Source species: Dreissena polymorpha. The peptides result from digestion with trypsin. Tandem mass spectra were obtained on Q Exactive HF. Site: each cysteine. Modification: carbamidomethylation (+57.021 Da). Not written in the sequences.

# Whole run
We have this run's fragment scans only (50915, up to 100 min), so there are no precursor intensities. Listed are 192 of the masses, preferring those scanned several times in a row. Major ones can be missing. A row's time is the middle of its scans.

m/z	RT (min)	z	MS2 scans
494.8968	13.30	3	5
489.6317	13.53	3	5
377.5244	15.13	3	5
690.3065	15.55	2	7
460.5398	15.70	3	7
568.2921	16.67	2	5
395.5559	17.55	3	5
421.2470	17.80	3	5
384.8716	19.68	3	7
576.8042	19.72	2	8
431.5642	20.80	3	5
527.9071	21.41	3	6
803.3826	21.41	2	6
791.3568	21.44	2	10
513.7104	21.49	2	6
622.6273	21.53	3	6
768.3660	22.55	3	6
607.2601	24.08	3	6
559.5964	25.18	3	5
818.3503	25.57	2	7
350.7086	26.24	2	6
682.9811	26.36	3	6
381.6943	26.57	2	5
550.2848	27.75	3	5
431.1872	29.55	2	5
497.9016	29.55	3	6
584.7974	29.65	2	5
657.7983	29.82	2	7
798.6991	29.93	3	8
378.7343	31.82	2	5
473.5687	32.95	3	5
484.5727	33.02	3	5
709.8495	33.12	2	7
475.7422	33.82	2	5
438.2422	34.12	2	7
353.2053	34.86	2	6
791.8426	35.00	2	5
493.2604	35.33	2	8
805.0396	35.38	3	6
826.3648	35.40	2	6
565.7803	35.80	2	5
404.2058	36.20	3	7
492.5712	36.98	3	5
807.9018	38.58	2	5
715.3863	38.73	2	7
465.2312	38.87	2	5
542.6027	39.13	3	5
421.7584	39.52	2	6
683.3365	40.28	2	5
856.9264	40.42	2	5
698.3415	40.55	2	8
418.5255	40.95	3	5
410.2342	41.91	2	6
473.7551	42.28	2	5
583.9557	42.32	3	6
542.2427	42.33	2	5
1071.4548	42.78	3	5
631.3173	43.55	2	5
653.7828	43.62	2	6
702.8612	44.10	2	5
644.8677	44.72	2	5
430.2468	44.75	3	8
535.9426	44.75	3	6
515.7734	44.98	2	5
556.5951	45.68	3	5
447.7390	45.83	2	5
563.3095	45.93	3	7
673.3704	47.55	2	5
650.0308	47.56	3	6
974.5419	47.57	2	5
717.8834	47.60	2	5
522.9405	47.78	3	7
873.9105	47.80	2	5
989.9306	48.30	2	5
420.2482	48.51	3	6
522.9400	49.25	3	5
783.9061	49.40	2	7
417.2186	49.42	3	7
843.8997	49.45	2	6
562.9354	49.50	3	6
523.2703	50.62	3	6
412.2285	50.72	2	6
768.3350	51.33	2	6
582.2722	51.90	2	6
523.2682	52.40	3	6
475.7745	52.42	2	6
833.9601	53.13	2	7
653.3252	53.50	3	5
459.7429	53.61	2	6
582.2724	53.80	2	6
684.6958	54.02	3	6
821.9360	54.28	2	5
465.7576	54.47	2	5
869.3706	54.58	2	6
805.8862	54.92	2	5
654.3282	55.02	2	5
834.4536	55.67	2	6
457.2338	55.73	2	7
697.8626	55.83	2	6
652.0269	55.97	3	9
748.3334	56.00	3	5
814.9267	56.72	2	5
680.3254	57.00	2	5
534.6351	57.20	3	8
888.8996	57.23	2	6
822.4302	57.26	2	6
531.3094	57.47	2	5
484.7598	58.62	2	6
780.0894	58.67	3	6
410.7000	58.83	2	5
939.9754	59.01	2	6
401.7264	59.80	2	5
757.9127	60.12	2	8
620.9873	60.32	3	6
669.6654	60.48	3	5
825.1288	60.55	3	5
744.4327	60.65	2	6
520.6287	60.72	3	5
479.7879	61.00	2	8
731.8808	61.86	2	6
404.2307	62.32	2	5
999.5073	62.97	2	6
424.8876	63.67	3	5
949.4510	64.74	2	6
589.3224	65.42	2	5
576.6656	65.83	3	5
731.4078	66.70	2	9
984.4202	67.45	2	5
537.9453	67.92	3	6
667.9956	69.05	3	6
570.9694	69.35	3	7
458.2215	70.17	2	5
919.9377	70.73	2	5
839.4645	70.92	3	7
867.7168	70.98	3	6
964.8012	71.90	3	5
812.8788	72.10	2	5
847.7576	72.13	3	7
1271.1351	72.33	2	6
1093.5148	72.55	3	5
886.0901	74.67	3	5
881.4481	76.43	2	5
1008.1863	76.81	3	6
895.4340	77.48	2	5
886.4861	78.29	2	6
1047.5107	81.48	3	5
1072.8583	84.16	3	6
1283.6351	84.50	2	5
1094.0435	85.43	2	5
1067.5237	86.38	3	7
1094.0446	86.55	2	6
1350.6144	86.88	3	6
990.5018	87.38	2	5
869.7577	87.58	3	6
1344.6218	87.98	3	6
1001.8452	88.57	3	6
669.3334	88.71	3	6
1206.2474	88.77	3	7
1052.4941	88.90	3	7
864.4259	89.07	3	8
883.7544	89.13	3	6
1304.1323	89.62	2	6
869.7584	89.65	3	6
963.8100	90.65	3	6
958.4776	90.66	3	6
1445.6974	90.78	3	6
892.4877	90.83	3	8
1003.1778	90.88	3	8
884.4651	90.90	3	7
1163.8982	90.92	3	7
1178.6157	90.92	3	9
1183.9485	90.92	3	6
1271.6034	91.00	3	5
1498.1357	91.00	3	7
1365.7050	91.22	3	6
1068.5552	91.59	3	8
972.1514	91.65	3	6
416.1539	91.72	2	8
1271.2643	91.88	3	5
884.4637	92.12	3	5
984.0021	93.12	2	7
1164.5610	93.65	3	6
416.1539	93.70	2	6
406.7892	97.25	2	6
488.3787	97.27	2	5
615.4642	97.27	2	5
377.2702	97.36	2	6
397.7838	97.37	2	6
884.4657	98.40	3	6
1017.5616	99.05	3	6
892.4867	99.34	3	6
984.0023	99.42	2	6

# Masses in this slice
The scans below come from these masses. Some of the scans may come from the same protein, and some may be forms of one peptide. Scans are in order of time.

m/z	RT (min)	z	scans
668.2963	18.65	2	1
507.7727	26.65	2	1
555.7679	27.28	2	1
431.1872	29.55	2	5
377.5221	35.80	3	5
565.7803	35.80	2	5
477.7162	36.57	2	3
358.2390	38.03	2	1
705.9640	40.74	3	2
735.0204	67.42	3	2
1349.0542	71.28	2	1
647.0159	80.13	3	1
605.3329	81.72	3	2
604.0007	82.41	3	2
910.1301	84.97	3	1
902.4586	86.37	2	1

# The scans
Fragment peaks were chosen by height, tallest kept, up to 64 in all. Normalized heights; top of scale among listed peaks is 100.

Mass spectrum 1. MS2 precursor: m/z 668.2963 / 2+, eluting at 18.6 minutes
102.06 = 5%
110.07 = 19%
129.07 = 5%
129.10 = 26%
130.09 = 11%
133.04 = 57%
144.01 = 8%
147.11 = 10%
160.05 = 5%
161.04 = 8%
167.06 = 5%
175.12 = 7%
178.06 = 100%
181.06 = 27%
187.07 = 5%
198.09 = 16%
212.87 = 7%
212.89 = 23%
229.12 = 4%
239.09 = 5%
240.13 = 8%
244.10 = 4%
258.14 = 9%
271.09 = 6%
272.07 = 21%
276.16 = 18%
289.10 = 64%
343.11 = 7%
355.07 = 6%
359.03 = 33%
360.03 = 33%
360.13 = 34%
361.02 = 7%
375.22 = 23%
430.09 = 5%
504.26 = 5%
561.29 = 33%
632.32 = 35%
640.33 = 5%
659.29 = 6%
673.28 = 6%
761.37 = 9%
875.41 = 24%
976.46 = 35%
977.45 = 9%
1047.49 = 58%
Labelled peaks:
m/z 147.11: y1 +K
m/z 276.16: y2 +E
m/z 375.22: y3 +V
m/z 504.26: y4 +E
m/z 561.29: y5 +G
m/z 632.32: y6 +A
m/z 761.37: y7 +E
m/z 875.41: y8 +N
m/z 976.46: y9 +T
m/z 1047.49: y10 +A
m/z 289.10: b2 +CQ
m/z 360.13: b3 +A
m/z 129.10: y1-H2O
m/z 130.09: y1-NH3
m/z 258.14: y2-H2O
m/z 271.09: b2-H2O
m/z 272.07: b2-NH3
m/z 343.11: b3-NH3
m/z 133.04: a1
m/z 659.29: precursor-H2O²⁺
m/z 129.07: internal-AG
m/z 187.07: internal-GE
m/z 229.12: internal-EV
m/z 102.06: imm E
Plausible peptides:
#1 CQATNEAGEVEK (confidence 99%)
Protein: Ig-like domain-containing protein (DPMN_144864, A0A9D4F2V6)

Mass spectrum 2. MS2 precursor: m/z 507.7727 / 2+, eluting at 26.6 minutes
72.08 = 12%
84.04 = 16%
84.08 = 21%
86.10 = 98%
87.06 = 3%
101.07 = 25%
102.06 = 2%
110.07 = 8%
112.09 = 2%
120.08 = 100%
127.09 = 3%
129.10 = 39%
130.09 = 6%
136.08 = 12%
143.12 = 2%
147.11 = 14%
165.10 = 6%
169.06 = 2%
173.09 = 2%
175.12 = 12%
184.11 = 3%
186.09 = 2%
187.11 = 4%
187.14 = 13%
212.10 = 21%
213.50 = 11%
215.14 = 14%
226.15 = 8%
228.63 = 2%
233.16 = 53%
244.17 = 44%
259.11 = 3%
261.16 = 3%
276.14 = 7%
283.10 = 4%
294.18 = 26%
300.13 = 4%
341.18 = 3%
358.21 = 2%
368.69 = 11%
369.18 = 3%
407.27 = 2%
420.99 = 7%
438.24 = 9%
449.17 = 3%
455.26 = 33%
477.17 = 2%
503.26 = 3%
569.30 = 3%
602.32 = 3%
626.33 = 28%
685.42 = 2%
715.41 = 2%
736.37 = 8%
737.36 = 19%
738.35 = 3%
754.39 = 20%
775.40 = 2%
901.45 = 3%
Labelled peaks:
m/z 147.11: y1 +K
m/z 244.17: y2 +P
m/z 358.21: y3 +N
m/z 455.26: y4 +P
m/z 569.30: y5 +N
m/z 626.33: y6 +G
m/z 754.39: y7 +Q
m/z 901.45: y8 +F
m/z 261.16: b2 +LF
m/z 129.10: y1-H2O
m/z 130.09: y1-NH3
m/z 226.15: y2-H2O
m/z 341.18: y3-NH3
m/z 438.24: y4-NH3
m/z 737.36: y7-NH3
m/z 369.18: y7-NH3²⁺
m/z 233.16: a2
m/z 184.11: internal-NP-CO
m/z 186.09: internal-QG
m/z 212.10: internal-NP
m/z 276.14: internal-FQ
m/z 300.13: internal-QGN
m/z 84.04: imm Q-NH3
m/z 84.08: imm K-NH3
m/z 86.10: imm L/I
m/z 87.06: imm N
m/z 101.07: imm Q
m/z 120.08: imm F
Plausible peptides:
#1 LFQGNPNPK (confidence 99%)
Protein: Ig-like domain-containing protein (DPMN_144864, A0A9D4F2V6)

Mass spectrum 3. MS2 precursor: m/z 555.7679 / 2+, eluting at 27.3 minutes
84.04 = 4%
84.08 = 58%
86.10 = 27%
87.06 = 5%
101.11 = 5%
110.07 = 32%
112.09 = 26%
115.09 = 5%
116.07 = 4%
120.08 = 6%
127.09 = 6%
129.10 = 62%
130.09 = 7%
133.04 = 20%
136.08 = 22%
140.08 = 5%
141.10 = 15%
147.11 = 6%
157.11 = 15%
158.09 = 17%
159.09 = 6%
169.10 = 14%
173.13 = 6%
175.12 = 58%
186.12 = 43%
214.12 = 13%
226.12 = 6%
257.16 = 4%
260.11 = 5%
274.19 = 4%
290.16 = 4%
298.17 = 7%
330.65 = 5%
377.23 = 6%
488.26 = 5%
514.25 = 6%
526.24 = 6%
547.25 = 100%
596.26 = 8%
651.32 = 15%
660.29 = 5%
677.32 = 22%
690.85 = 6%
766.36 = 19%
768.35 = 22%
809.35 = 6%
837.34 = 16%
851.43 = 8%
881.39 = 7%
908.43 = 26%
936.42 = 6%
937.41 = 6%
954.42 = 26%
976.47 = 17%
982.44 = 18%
Labelled peaks:
m/z 175.12: y1 +R
m/z 274.19: y2 +V
m/z 768.35: y6
m/z 954.42: y7 +W
m/z 514.25: b4
m/z 677.32: b5 +Y
m/z 837.34: b6 +C
m/z 936.42: b7 +V
m/z 157.11: y1-H2O
m/z 158.09: y1-NH3
m/z 257.16: y2-NH3
m/z 660.29: b5-NH3
m/z 330.65: b5-NH3²⁺
m/z 547.25: precursor-NH3²⁺
m/z 87.06: imm N
m/z 112.09: imm R-NH3
m/z 133.04: imm C(cam)
m/z 136.08: imm Y
m/z 159.09: imm W
Plausible peptides:
#1 RWNGYCVR (confidence 99%)
Protein: Uncharacterized protein (DPMN_037637, A0A9D4RQ01)

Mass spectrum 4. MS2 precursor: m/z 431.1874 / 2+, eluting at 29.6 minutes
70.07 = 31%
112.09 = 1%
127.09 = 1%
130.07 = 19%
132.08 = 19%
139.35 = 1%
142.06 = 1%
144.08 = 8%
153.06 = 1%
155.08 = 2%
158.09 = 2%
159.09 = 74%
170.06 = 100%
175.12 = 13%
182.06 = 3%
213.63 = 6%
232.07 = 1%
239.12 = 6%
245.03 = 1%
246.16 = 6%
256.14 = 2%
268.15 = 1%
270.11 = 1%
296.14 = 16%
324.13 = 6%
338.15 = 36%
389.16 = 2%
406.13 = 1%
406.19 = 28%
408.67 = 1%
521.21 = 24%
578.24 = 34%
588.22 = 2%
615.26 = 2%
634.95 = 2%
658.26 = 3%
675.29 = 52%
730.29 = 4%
Labelled peaks:
m/z 175.12: y1 +R
m/z 246.16: y2 +A
m/z 406.19: y3 +C
m/z 521.21: y4 +D
m/z 578.24: y5 +G
m/z 675.29: y6 +P
m/z 338.15: y6²⁺
m/z 158.09: y1-NH3
m/z 389.16: y3-NH3
m/z 658.26: y6-NH3
m/z 256.14: a2
m/z 127.09: internal-PG-CO
m/z 155.08: internal-PG
m/z 232.07: internal-CA
m/z 270.11: internal-PGD
m/z 70.07: imm P
m/z 112.09: imm R-NH3
m/z 159.09: imm W
Plausible peptides:
#1 WPGDCAR (confidence 99%)
Protein: Uncharacterized protein (DPMN_037637, A0A9D4RQ01)

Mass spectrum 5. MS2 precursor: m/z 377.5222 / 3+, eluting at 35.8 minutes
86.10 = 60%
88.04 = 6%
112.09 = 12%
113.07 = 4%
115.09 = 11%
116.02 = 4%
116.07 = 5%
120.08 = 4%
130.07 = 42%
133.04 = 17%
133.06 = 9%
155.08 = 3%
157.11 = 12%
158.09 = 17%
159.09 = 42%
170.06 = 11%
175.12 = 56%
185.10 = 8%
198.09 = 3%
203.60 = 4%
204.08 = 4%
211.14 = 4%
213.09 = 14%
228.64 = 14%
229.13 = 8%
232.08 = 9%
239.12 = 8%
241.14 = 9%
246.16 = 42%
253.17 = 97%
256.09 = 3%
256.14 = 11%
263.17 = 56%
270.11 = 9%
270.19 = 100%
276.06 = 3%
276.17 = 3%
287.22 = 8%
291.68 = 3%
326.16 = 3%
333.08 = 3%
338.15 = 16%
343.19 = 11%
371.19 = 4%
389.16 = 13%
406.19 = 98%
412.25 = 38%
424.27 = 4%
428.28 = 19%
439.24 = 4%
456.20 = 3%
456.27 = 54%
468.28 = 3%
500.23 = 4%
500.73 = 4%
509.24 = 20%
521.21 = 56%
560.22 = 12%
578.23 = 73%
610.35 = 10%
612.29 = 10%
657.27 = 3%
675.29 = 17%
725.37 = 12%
Relative to scan 4, this peptide measures about 269.18 Da heavier. Recurring here: that scan's y1, y2, y3, y4, y5, y6 and y6²⁺.
Labelled peaks:
m/z 175.12: y1 +R
m/z 246.16: y2 +A
m/z 406.19: y3 +C
m/z 203.60: y3²⁺
m/z 521.21: y4 +D
m/z 578.23: y5 +G
m/z 675.29: y6 +P
m/z 338.15: y6²⁺
m/z 509.24: y8²⁺ +RW
m/z 270.19: b2 +LR
m/z 456.27: b3 +W
m/z 228.64: b3²⁺
m/z 610.35: b5 +PG
m/z 725.37: b6 +D
m/z 157.11: y1-H2O
m/z 158.09: y1-NH3
m/z 229.13: y2-NH3
m/z 389.16: y3-NH3
m/z 560.22: y5-H2O
m/z 657.27: y6-H2O
m/z 500.23: y8-H2O²⁺
m/z 500.73: y8-NH3²⁺
m/z 253.17: b2-NH3
m/z 439.24: b3-NH3
m/z 428.28: a3
m/z 155.08: internal-PG
m/z 204.08: internal-CA-CO
m/z 232.08: internal-CA
m/z 270.11: internal-PGD
m/z 276.06: internal-DC
m/z 333.08: internal-GDC
m/z 343.19: internal-RW
m/z 86.10: imm L/I
m/z 88.04: imm D
m/z 112.09: imm R-NH3
m/z 133.04: imm C(cam)
m/z 159.09: imm W
Plausible peptides:
#1 LRWPGDCAR (confidence 99%)
Protein: Uncharacterized protein (DPMN_037637, A0A9D4RQ01)

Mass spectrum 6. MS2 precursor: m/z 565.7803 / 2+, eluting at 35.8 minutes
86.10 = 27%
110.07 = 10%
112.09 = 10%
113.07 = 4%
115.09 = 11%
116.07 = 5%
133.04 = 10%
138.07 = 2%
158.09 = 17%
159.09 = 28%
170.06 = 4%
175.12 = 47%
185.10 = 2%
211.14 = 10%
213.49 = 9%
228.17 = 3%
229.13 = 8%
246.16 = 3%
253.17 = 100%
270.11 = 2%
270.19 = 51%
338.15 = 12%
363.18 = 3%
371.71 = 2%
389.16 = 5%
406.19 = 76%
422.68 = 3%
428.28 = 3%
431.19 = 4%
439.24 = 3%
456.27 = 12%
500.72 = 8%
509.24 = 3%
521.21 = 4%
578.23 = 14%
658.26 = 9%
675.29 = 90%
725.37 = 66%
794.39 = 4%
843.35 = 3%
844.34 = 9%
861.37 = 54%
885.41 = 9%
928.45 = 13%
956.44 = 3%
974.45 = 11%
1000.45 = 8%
The same neutral mass as scan 5, at another charge and at about the same time. Shared peaks include scan 5's y1, y2, y3, y4, y5, y6, y6²⁺ and y8²⁺.
Labelled peaks:
m/z 175.12: y1 +R
m/z 246.16: y2 +A
m/z 406.19: y3 +C
m/z 521.21: y4 +D
m/z 578.23: y5 +G
m/z 675.29: y6 +P
m/z 338.15: y6²⁺
m/z 861.37: y7 +W
m/z 431.19: y7²⁺
m/z 509.24: y8²⁺ +R
m/z 270.19: b2 +LR
m/z 456.27: b3 +W
m/z 725.37: b6 +PGD
m/z 363.18: b6²⁺
m/z 885.41: b7 +C
m/z 956.44: b8 +A
m/z 158.09: y1-NH3
m/z 229.13: y2-NH3
m/z 389.16: y3-NH3
m/z 658.26: y6-NH3
m/z 843.35: y7-H2O
m/z 844.34: y7-NH3
m/z 422.68: y7-NH3²⁺
m/z 1000.45: y8-NH3
m/z 500.72: y8-NH3²⁺
m/z 253.17: b2-NH3
m/z 439.24: b3-NH3
m/z 428.28: a3
m/z 928.45: a8
m/z 270.11: internal-PGD
m/z 86.10: imm L/I
m/z 112.09: imm R-NH3
m/z 133.04: imm C(cam)
m/z 159.09: imm W
Plausible peptides:
#1 LRWPGDCAR (confidence 99%)
Protein: Uncharacterized protein (DPMN_037637, A0A9D4RQ01)

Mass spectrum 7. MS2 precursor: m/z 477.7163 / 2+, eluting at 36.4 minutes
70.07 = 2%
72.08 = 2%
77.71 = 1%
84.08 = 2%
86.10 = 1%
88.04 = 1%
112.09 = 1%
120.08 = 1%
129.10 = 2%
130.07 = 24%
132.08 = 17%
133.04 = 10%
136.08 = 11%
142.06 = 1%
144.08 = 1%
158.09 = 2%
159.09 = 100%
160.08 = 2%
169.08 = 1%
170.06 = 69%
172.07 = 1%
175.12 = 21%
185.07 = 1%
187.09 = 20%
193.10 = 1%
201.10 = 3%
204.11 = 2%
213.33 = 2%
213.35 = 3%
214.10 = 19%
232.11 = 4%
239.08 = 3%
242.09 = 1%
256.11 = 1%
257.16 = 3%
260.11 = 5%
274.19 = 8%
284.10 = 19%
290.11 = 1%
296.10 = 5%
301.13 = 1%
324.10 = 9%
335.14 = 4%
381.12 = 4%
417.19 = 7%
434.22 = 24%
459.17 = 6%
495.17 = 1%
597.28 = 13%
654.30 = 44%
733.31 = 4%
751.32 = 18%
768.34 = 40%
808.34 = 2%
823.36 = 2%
Compared with scan 3, this peptide measures about 156.10 Da lighter. The peaks in common include that scan's y1, y2 and y6.
Labelled peaks:
m/z 175.12: y1 +R
m/z 274.19: y2 +V
m/z 434.22: y3 +C
m/z 597.28: y4 +Y
m/z 654.30: y5 +G
m/z 768.34: y6 +N
m/z 301.13: b2 +WN
m/z 158.09: y1-NH3
m/z 257.16: y2-NH3
m/z 417.19: y3-NH3
m/z 751.32: y6-NH3
m/z 284.10: b2-NH3
m/z 172.07: internal-NG
m/z 232.11: internal-CV-CO
m/z 260.11: internal-CV
m/z 335.14: internal-NGY
m/z 381.12: internal-GYC
m/z 72.08: imm V
m/z 112.09: imm R-NH3
m/z 133.04: imm C(cam)
m/z 136.08: imm Y
m/z 159.09: imm W
Plausible peptides:
#1 WNGYCVR (confidence 99%)
Protein: Uncharacterized protein (DPMN_037637, A0A9D4RQ01)

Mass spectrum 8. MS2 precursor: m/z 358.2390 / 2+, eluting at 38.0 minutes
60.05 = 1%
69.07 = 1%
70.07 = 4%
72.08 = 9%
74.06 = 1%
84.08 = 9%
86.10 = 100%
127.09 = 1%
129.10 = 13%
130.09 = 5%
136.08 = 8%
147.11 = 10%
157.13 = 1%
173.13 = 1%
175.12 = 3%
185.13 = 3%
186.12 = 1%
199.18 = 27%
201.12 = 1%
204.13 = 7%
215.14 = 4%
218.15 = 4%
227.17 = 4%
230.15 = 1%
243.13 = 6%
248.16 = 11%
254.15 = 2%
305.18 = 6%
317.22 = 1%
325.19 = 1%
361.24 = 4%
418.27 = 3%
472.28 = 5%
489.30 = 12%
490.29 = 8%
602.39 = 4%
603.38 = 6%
Labelled peaks: none
Plausible peptides: unknown

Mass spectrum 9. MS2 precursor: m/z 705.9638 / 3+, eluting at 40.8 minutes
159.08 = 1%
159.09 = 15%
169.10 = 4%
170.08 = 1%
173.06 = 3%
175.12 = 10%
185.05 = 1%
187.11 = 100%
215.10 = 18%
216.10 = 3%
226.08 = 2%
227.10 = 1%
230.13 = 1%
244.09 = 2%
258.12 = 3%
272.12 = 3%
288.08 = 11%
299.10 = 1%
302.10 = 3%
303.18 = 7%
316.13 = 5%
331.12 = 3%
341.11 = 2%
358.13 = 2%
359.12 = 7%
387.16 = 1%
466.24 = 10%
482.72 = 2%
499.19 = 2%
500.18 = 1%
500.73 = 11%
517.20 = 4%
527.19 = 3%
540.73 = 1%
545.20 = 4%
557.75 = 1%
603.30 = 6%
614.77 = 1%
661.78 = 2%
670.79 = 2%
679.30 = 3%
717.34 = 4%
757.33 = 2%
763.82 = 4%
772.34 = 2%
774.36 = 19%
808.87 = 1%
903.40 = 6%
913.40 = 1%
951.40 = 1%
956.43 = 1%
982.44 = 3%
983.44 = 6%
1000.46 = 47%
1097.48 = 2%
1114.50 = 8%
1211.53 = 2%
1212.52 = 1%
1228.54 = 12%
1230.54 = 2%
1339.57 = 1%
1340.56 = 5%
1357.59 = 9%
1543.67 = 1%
Labelled peaks:
m/z 175.12: y1 +R
m/z 303.18: y2 +Q
m/z 466.24: y3 +Y
m/z 603.30: y4 +H
m/z 717.34: y5 +N
m/z 774.36: y6 +G
m/z 903.40: y7 +E
m/z 1000.46: y8 +P
m/z 500.73: y8²⁺
m/z 1114.50: y9 +N
m/z 557.75: y9²⁺
m/z 1228.54: y10 +N
m/z 614.77: y10²⁺
m/z 1357.59: y11 +E
m/z 679.30: y11²⁺
m/z 1543.67: y12 +W
m/z 772.34: y12²⁺
m/z 951.40: y16²⁺
m/z 215.10: b2 +DV
m/z 272.12: b3 +G
m/z 387.16: b4 +D
m/z 757.33: y6-NH3
m/z 983.44: y8-NH3
m/z 1097.48: y9-NH3
m/z 1211.53: y10-NH3
m/z 1339.57: y11-H2O
m/z 1340.56: y11-NH3
m/z 670.79: y11-NH3²⁺
m/z 763.82: y12-NH3²⁺
m/z 187.11: a2
m/z 173.06: internal-GD
m/z 226.08: internal-EN-H2O
m/z 227.10: internal-PE
m/z 230.13: internal-AW-CO
m/z 244.09: internal-EN
m/z 258.12: internal-AW
m/z 288.08: internal-GDD
m/z 302.10: internal-DDA
m/z 316.13: internal-WE
m/z 358.13: internal-ENN
m/z 359.12: internal-GDDA
m/z 159.09: imm W
Plausible peptides:
#1 DVGDDAWENNPEGNHYQR (confidence 99%)
Protein: Apple domain-containing protein (DPMN_077637, A0A9D3YR08)

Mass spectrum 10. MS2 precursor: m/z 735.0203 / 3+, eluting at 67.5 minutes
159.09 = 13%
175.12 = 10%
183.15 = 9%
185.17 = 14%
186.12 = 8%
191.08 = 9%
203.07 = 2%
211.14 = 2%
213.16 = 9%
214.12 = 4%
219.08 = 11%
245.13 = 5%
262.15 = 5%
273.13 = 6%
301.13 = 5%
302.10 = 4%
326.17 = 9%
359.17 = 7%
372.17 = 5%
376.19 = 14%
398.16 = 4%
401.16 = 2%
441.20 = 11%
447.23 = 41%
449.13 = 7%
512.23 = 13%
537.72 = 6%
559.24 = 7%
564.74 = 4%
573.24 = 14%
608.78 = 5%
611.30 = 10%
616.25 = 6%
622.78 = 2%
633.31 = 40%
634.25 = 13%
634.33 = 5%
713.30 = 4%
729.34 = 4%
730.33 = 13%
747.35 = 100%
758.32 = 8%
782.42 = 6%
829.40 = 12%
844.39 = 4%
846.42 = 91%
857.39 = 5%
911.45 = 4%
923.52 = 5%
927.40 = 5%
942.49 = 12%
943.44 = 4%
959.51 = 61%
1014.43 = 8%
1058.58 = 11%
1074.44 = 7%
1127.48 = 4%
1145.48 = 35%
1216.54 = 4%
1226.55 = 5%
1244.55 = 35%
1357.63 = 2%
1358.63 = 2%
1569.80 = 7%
Labelled peaks: none
Plausible peptides: no peptide assigned

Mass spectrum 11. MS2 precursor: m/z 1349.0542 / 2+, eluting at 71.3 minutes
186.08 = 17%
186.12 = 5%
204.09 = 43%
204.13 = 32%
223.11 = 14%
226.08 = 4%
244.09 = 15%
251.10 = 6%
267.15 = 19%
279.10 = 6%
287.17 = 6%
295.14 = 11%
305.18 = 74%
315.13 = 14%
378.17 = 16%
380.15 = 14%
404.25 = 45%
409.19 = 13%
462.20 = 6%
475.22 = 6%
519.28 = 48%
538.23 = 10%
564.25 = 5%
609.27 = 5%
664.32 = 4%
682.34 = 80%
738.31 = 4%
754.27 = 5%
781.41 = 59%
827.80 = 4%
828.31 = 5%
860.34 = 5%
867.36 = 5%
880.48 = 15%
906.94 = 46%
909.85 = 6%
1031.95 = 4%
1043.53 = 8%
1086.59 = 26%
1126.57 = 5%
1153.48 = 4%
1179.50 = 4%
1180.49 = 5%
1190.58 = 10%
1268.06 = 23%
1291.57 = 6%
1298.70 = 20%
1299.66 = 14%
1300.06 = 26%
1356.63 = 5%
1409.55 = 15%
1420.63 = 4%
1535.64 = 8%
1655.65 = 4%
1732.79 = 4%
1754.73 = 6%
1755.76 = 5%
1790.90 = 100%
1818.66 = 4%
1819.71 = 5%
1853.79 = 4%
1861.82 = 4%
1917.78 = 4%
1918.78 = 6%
Labelled peaks: none
Plausible peptides: unassigned

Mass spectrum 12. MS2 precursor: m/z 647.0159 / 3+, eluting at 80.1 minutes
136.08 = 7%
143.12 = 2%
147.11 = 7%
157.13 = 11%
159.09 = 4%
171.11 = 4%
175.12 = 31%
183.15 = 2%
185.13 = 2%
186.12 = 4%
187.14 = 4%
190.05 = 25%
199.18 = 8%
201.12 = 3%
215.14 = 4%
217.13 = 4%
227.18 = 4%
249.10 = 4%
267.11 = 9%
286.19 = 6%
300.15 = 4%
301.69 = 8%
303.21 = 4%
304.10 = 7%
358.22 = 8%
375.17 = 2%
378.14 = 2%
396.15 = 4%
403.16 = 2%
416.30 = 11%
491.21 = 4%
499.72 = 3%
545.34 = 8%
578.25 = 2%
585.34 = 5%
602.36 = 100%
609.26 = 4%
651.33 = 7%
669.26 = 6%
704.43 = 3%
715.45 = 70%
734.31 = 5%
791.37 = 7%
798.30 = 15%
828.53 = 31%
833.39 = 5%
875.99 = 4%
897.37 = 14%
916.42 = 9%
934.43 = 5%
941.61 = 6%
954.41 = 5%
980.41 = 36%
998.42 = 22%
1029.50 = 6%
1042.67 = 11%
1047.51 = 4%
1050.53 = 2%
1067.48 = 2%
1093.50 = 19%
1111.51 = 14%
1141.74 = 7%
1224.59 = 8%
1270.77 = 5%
Labelled peaks:
m/z 175.12: y1 +R
m/z 303.21: y2 +K
m/z 416.30: y3 +I
m/z 545.34: y4 +E
m/z 602.36: y5 +G
m/z 301.69: y5²⁺
m/z 715.45: y6 +I
m/z 358.22: y6²⁺
m/z 828.53: y7 +L
m/z 941.61: y8 +L
m/z 1042.67: y9 +T
m/z 1141.74: y10 +V
m/z 1270.77: y11 +E
m/z 704.43: y12²⁺ +H
m/z 190.05: b1 +[Acetyl]-M[Oxidation]
m/z 304.10: b2 +N
m/z 403.16: b3 +V
m/z 669.26: b5 +EH
m/z 798.30: b6 +E
m/z 897.37: b7 +V
m/z 998.42: b8 +T
m/z 499.72: b8²⁺
m/z 1111.51: b9 +L
m/z 1224.59: b10 +L
m/z 286.19: y2-NH3
m/z 585.34: y5-NH3
m/z 734.31: b6-CH4SO
m/z 934.43: b8-CH4SO
m/z 980.41: b8-H2O
m/z 491.21: b8-NH3²⁺
m/z 1047.51: b9-CH4SO
m/z 1093.50: b9-H2O
m/z 375.17: a3
m/z 143.12: internal-IG-CO
m/z 171.11: internal-IG
m/z 187.14: internal-TL-CO
m/z 199.18: internal-LL-CO
m/z 201.12: internal-VT
m/z 215.14: internal-TL
m/z 227.18: internal-LL
m/z 249.10: internal-EH-H2O
m/z 267.11: internal-EH
m/z 300.15: internal-IGE
m/z 378.14: internal-EHE-H2O
m/z 396.15: internal-EHE
Plausible peptides:
#1 [Acetyl]-M[Oxidation]NVEHEVTLLIGEIKR (confidence 99%)
Protein: Costars domain-containing protein (DPMN_127654, A0A9D4GY55)

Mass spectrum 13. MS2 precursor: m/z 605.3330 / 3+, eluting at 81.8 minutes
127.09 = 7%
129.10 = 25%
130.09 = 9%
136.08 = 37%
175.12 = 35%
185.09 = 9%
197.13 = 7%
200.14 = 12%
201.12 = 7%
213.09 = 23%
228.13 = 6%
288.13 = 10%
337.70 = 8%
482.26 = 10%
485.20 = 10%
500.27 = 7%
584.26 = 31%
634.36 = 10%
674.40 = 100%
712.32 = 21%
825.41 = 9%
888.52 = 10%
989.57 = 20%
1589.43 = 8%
Labelled peaks:
m/z 175.12: y1 +R
m/z 674.40: y5
m/z 337.70: y5²⁺
m/z 888.52: y7 +TI
m/z 989.57: y8 +T
m/z 213.09: b2 +DP
m/z 485.20: b5 +ASN
m/z 584.26: b6 +V
m/z 712.32: b7 +Q
m/z 825.41: b8 +I
m/z 185.09: a2
m/z 200.14: internal-VQ-CO
m/z 228.13: internal-VQ
m/z 288.13: internal-PW[Trp->Kynurenin]
Plausible peptides:
#1 DPASNVQITTIPW[Trp->Kynurenin]IVR (confidence 85%)
Protein: Uncharacterized protein (DPMN_037637, A0A9D4RQ01)

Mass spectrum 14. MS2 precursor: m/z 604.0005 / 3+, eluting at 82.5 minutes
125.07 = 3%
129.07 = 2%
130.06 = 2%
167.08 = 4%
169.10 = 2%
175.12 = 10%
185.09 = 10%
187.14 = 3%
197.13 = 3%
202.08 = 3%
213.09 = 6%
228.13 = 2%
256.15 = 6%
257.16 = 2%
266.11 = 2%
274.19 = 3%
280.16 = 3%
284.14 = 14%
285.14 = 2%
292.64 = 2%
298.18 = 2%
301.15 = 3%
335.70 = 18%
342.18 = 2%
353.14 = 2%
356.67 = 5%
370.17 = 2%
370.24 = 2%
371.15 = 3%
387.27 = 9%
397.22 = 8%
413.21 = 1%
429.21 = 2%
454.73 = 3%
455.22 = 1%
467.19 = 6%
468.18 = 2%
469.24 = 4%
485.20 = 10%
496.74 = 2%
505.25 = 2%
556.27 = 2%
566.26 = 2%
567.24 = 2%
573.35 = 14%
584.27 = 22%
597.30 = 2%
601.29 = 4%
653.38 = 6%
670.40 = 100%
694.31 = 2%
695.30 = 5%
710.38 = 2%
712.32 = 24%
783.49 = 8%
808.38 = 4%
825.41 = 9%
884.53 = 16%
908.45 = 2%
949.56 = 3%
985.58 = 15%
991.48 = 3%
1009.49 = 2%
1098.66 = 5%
Compared with scan 13, the neutral mass is about 4.00 Da lighter. Recurring here: that scan's b2, b5, b6, b7, b8 and y1. Shifted by that mass, divided by the ion's charge: scan 13's y5 to 670.40, y5²⁺ to 335.70, y7 to 884.53, y8 to 985.58.
Labelled peaks:
m/z 175.12: y1 +R
m/z 274.19: y2 +V
m/z 387.27: y3 +I
m/z 573.35: y4 +W
m/z 670.40: y5 +P
m/z 335.70: y5²⁺
m/z 783.49: y6 +I
m/z 884.53: y7 +T
m/z 985.58: y8 +T
m/z 1098.66: y9 +I
m/z 213.09: b2 +DP
m/z 371.15: b4 +AS
m/z 485.20: b5 +N
m/z 584.27: b6 +V
m/z 712.32: b7 +Q
m/z 825.41: b8 +I
m/z 257.16: y2-NH3
m/z 370.24: y3-NH3
m/z 653.38: y5-NH3
m/z 266.11: b3-H2O
m/z 353.14: b4-H2O
m/z 467.19: b5-H2O
m/z 566.26: b6-H2O
m/z 567.24: b6-NH3
m/z 694.31: b7-H2O
m/z 695.30: b7-NH3
m/z 808.38: b8-NH3
m/z 908.45: b9-H2O
m/z 1009.49: b10-H2O
m/z 185.09: a2
m/z 556.27: a6
m/z 169.10: internal-PA
m/z 202.08: internal-SN
m/z 228.13: internal-VQ
m/z 284.14: internal-PW
m/z 301.15: internal-SNV
m/z 342.18: internal-NVQ
m/z 370.17: internal-PASN
m/z 397.22: internal-IPW
m/z 429.21: internal-SNVQ
m/z 469.24: internal-PASNV
m/z 597.30: internal-PASNVQ
Plausible peptides:
#1 DPASNVQITTIPWIVR (confidence 99%)
Protein: Uncharacterized protein (DPMN_037637, A0A9D4RQ01)

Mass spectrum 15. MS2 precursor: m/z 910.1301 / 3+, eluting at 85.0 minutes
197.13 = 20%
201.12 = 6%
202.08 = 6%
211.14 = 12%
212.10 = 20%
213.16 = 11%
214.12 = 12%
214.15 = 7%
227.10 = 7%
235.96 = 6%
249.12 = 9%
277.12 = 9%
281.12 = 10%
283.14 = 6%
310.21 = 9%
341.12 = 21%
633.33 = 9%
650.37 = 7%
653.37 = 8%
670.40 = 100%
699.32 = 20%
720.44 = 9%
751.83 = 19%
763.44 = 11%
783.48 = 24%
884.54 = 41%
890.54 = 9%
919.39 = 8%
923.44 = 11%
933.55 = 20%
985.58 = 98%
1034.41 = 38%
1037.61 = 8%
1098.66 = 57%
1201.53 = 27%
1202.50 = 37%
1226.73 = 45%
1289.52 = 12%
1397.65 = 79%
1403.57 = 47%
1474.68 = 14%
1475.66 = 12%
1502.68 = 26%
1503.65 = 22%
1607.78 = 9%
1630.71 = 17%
Relative to scan 14, the neutral mass is about 918.39 Da heavier. Recurring here: scan 14's y5, y6, y7, y8 and y9. Moved by the same mass: scan 14's b4 to 1289.52 (b11 here), b5 to 1403.57 (b12 here), b6 to 1502.68 (b13 here), b7 to 1630.71 (b14 here).
Labelled peaks:
m/z 670.40: y5
m/z 783.48: y6 +I
m/z 884.54: y7 +T
m/z 985.58: y8 +T
m/z 1098.66: y9 +I
m/z 1226.73: y10 +Q
m/z 341.12: b3 +WN[Ammonia-loss]G
m/z 919.39: b7
m/z 1034.41: b8 +D
m/z 1202.50: b10 +PA
m/z 1289.52: b11 +S
m/z 1403.57: b12 +N
m/z 1502.68: b13 +V
m/z 751.83: b13²⁺
m/z 1630.71: b14 +Q
m/z 653.37: y5-NH3
m/z 202.08: internal-SN
m/z 211.14: internal-IP
m/z 213.16: internal-IV
m/z 214.12: internal-NV
Plausible peptides:
#1 WN[Ammonia-loss]GYCVRDPASNVQITTIPWIVR (confidence 65%)
Protein: Uncharacterized protein (DPMN_037637, A0A9D4RQ01), if the peptide is right

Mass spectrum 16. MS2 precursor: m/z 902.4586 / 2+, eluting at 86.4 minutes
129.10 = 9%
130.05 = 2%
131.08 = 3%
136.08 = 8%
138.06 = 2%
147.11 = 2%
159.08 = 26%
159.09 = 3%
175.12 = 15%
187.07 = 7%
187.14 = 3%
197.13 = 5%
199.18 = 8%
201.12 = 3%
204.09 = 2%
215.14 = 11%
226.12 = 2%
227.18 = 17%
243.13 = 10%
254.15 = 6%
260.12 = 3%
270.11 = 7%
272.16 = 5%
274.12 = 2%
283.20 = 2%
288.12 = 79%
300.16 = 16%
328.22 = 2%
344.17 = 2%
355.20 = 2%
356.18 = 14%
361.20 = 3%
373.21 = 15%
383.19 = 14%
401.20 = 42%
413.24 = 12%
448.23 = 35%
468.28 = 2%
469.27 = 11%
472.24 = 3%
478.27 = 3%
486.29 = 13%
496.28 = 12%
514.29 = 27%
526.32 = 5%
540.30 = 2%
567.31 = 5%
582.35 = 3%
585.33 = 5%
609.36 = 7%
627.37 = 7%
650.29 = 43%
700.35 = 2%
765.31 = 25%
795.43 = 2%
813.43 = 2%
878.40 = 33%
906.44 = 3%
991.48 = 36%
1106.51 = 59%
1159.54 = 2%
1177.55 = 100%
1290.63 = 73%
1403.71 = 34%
Labelled peaks:
m/z 175.12: y1 +R
m/z 361.20: y2 +W
m/z 448.23: y3 +S
m/z 650.29: y5 +SD
m/z 765.31: y6 +D
m/z 878.40: y7 +I
m/z 991.48: y8 +I
m/z 1106.51: y9 +D
m/z 1177.55: y10 +A
m/z 1290.63: y11 +L
m/z 1403.71: y12 +L
m/z 159.08: b2 +TG
m/z 288.12: b3 +E
m/z 401.20: b4 +I
m/z 514.29: b5 +L
m/z 627.37: b6 +L
m/z 813.43: b8 +AD
m/z 344.17: y2-NH3
m/z 1159.54: y10-H2O
m/z 270.11: b3-H2O
m/z 383.19: b4-H2O
m/z 496.28: b5-H2O
m/z 609.36: b6-H2O
m/z 795.43: b8-H2O
m/z 131.08: a2
m/z 260.12: a3
m/z 373.21: a4
m/z 486.29: a5
m/z 187.07: internal-GE
m/z 199.18: internal-IL-CO
m/z 215.14: internal-EI-CO
m/z 227.18: internal-IL
m/z 243.13: internal-EI
m/z 274.12: internal-SW
m/z 300.16: internal-GEI
m/z 413.24: internal-GEIL
m/z 159.09: imm W
Plausible peptides:
#1 TGEILLADIIDSDSWR (confidence 99%)
Protein: PurE domain-containing protein (DPMN_107714, A0A9D4QK77)

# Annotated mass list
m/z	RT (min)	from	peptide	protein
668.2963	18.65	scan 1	CQATNEAGEVEK	Ig-like domain-containing protein (A0A9D4F2V6)
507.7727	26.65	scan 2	LFQGNPNPK	Ig-like domain-containing protein (A0A9D4F2V6)
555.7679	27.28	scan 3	RWNGYCVR	Uncharacterized protein (A0A9D4RQ01)
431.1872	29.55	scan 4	WPGDCAR	Uncharacterized protein (A0A9D4RQ01)
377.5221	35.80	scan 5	LRWPGDCAR	Uncharacterized protein (A0A9D4RQ01)
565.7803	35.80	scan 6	LRWPGDCAR	Uncharacterized protein (A0A9D4RQ01)
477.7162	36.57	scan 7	WNGYCVR	Uncharacterized protein (A0A9D4RQ01)
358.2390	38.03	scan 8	unassigned	-
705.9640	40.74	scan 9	DVGDDAWENNPEGNHYQR	Apple domain-containing protein (A0A9D3YR08)
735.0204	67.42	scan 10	unassigned	-
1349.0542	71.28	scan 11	unassigned	-
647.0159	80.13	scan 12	[Acetyl]-M[Oxidation]NVEHEVTLLIGEIKR	Costars domain-containing protein (A0A9D4GY55)
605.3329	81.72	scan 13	DPASNVQITTIPW[Trp->Kynurenin]IVR	Uncharacterized protein (A0A9D4RQ01)
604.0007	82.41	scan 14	DPASNVQITTIPWIVR	Uncharacterized protein (A0A9D4RQ01)
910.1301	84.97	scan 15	WN[Ammonia-loss]GYCVRDPASNVQITTIPWIVR (uncertain)	Uncharacterized protein (A0A9D4RQ01), if the peptide is right
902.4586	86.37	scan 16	TGEILLADIIDSDSWR	PurE domain-containing protein (A0A9D4QK77)

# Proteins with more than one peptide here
- Scans 1 and 2: 2 peptides of Ig-like domain-containing protein (DPMN_144864, A0A9D4F2V6). These scans cover residues 328-336 and 471-482 of its 607 residues.
- Scans 3, 4, 5, 6, 7, 13 and 14: 5 peptides of Uncharacterized protein (DPMN_037637, A0A9D4RQ01). These scans cover residues 41-49 and 66-89 of its 129 residues. Scan 15 may belong here too.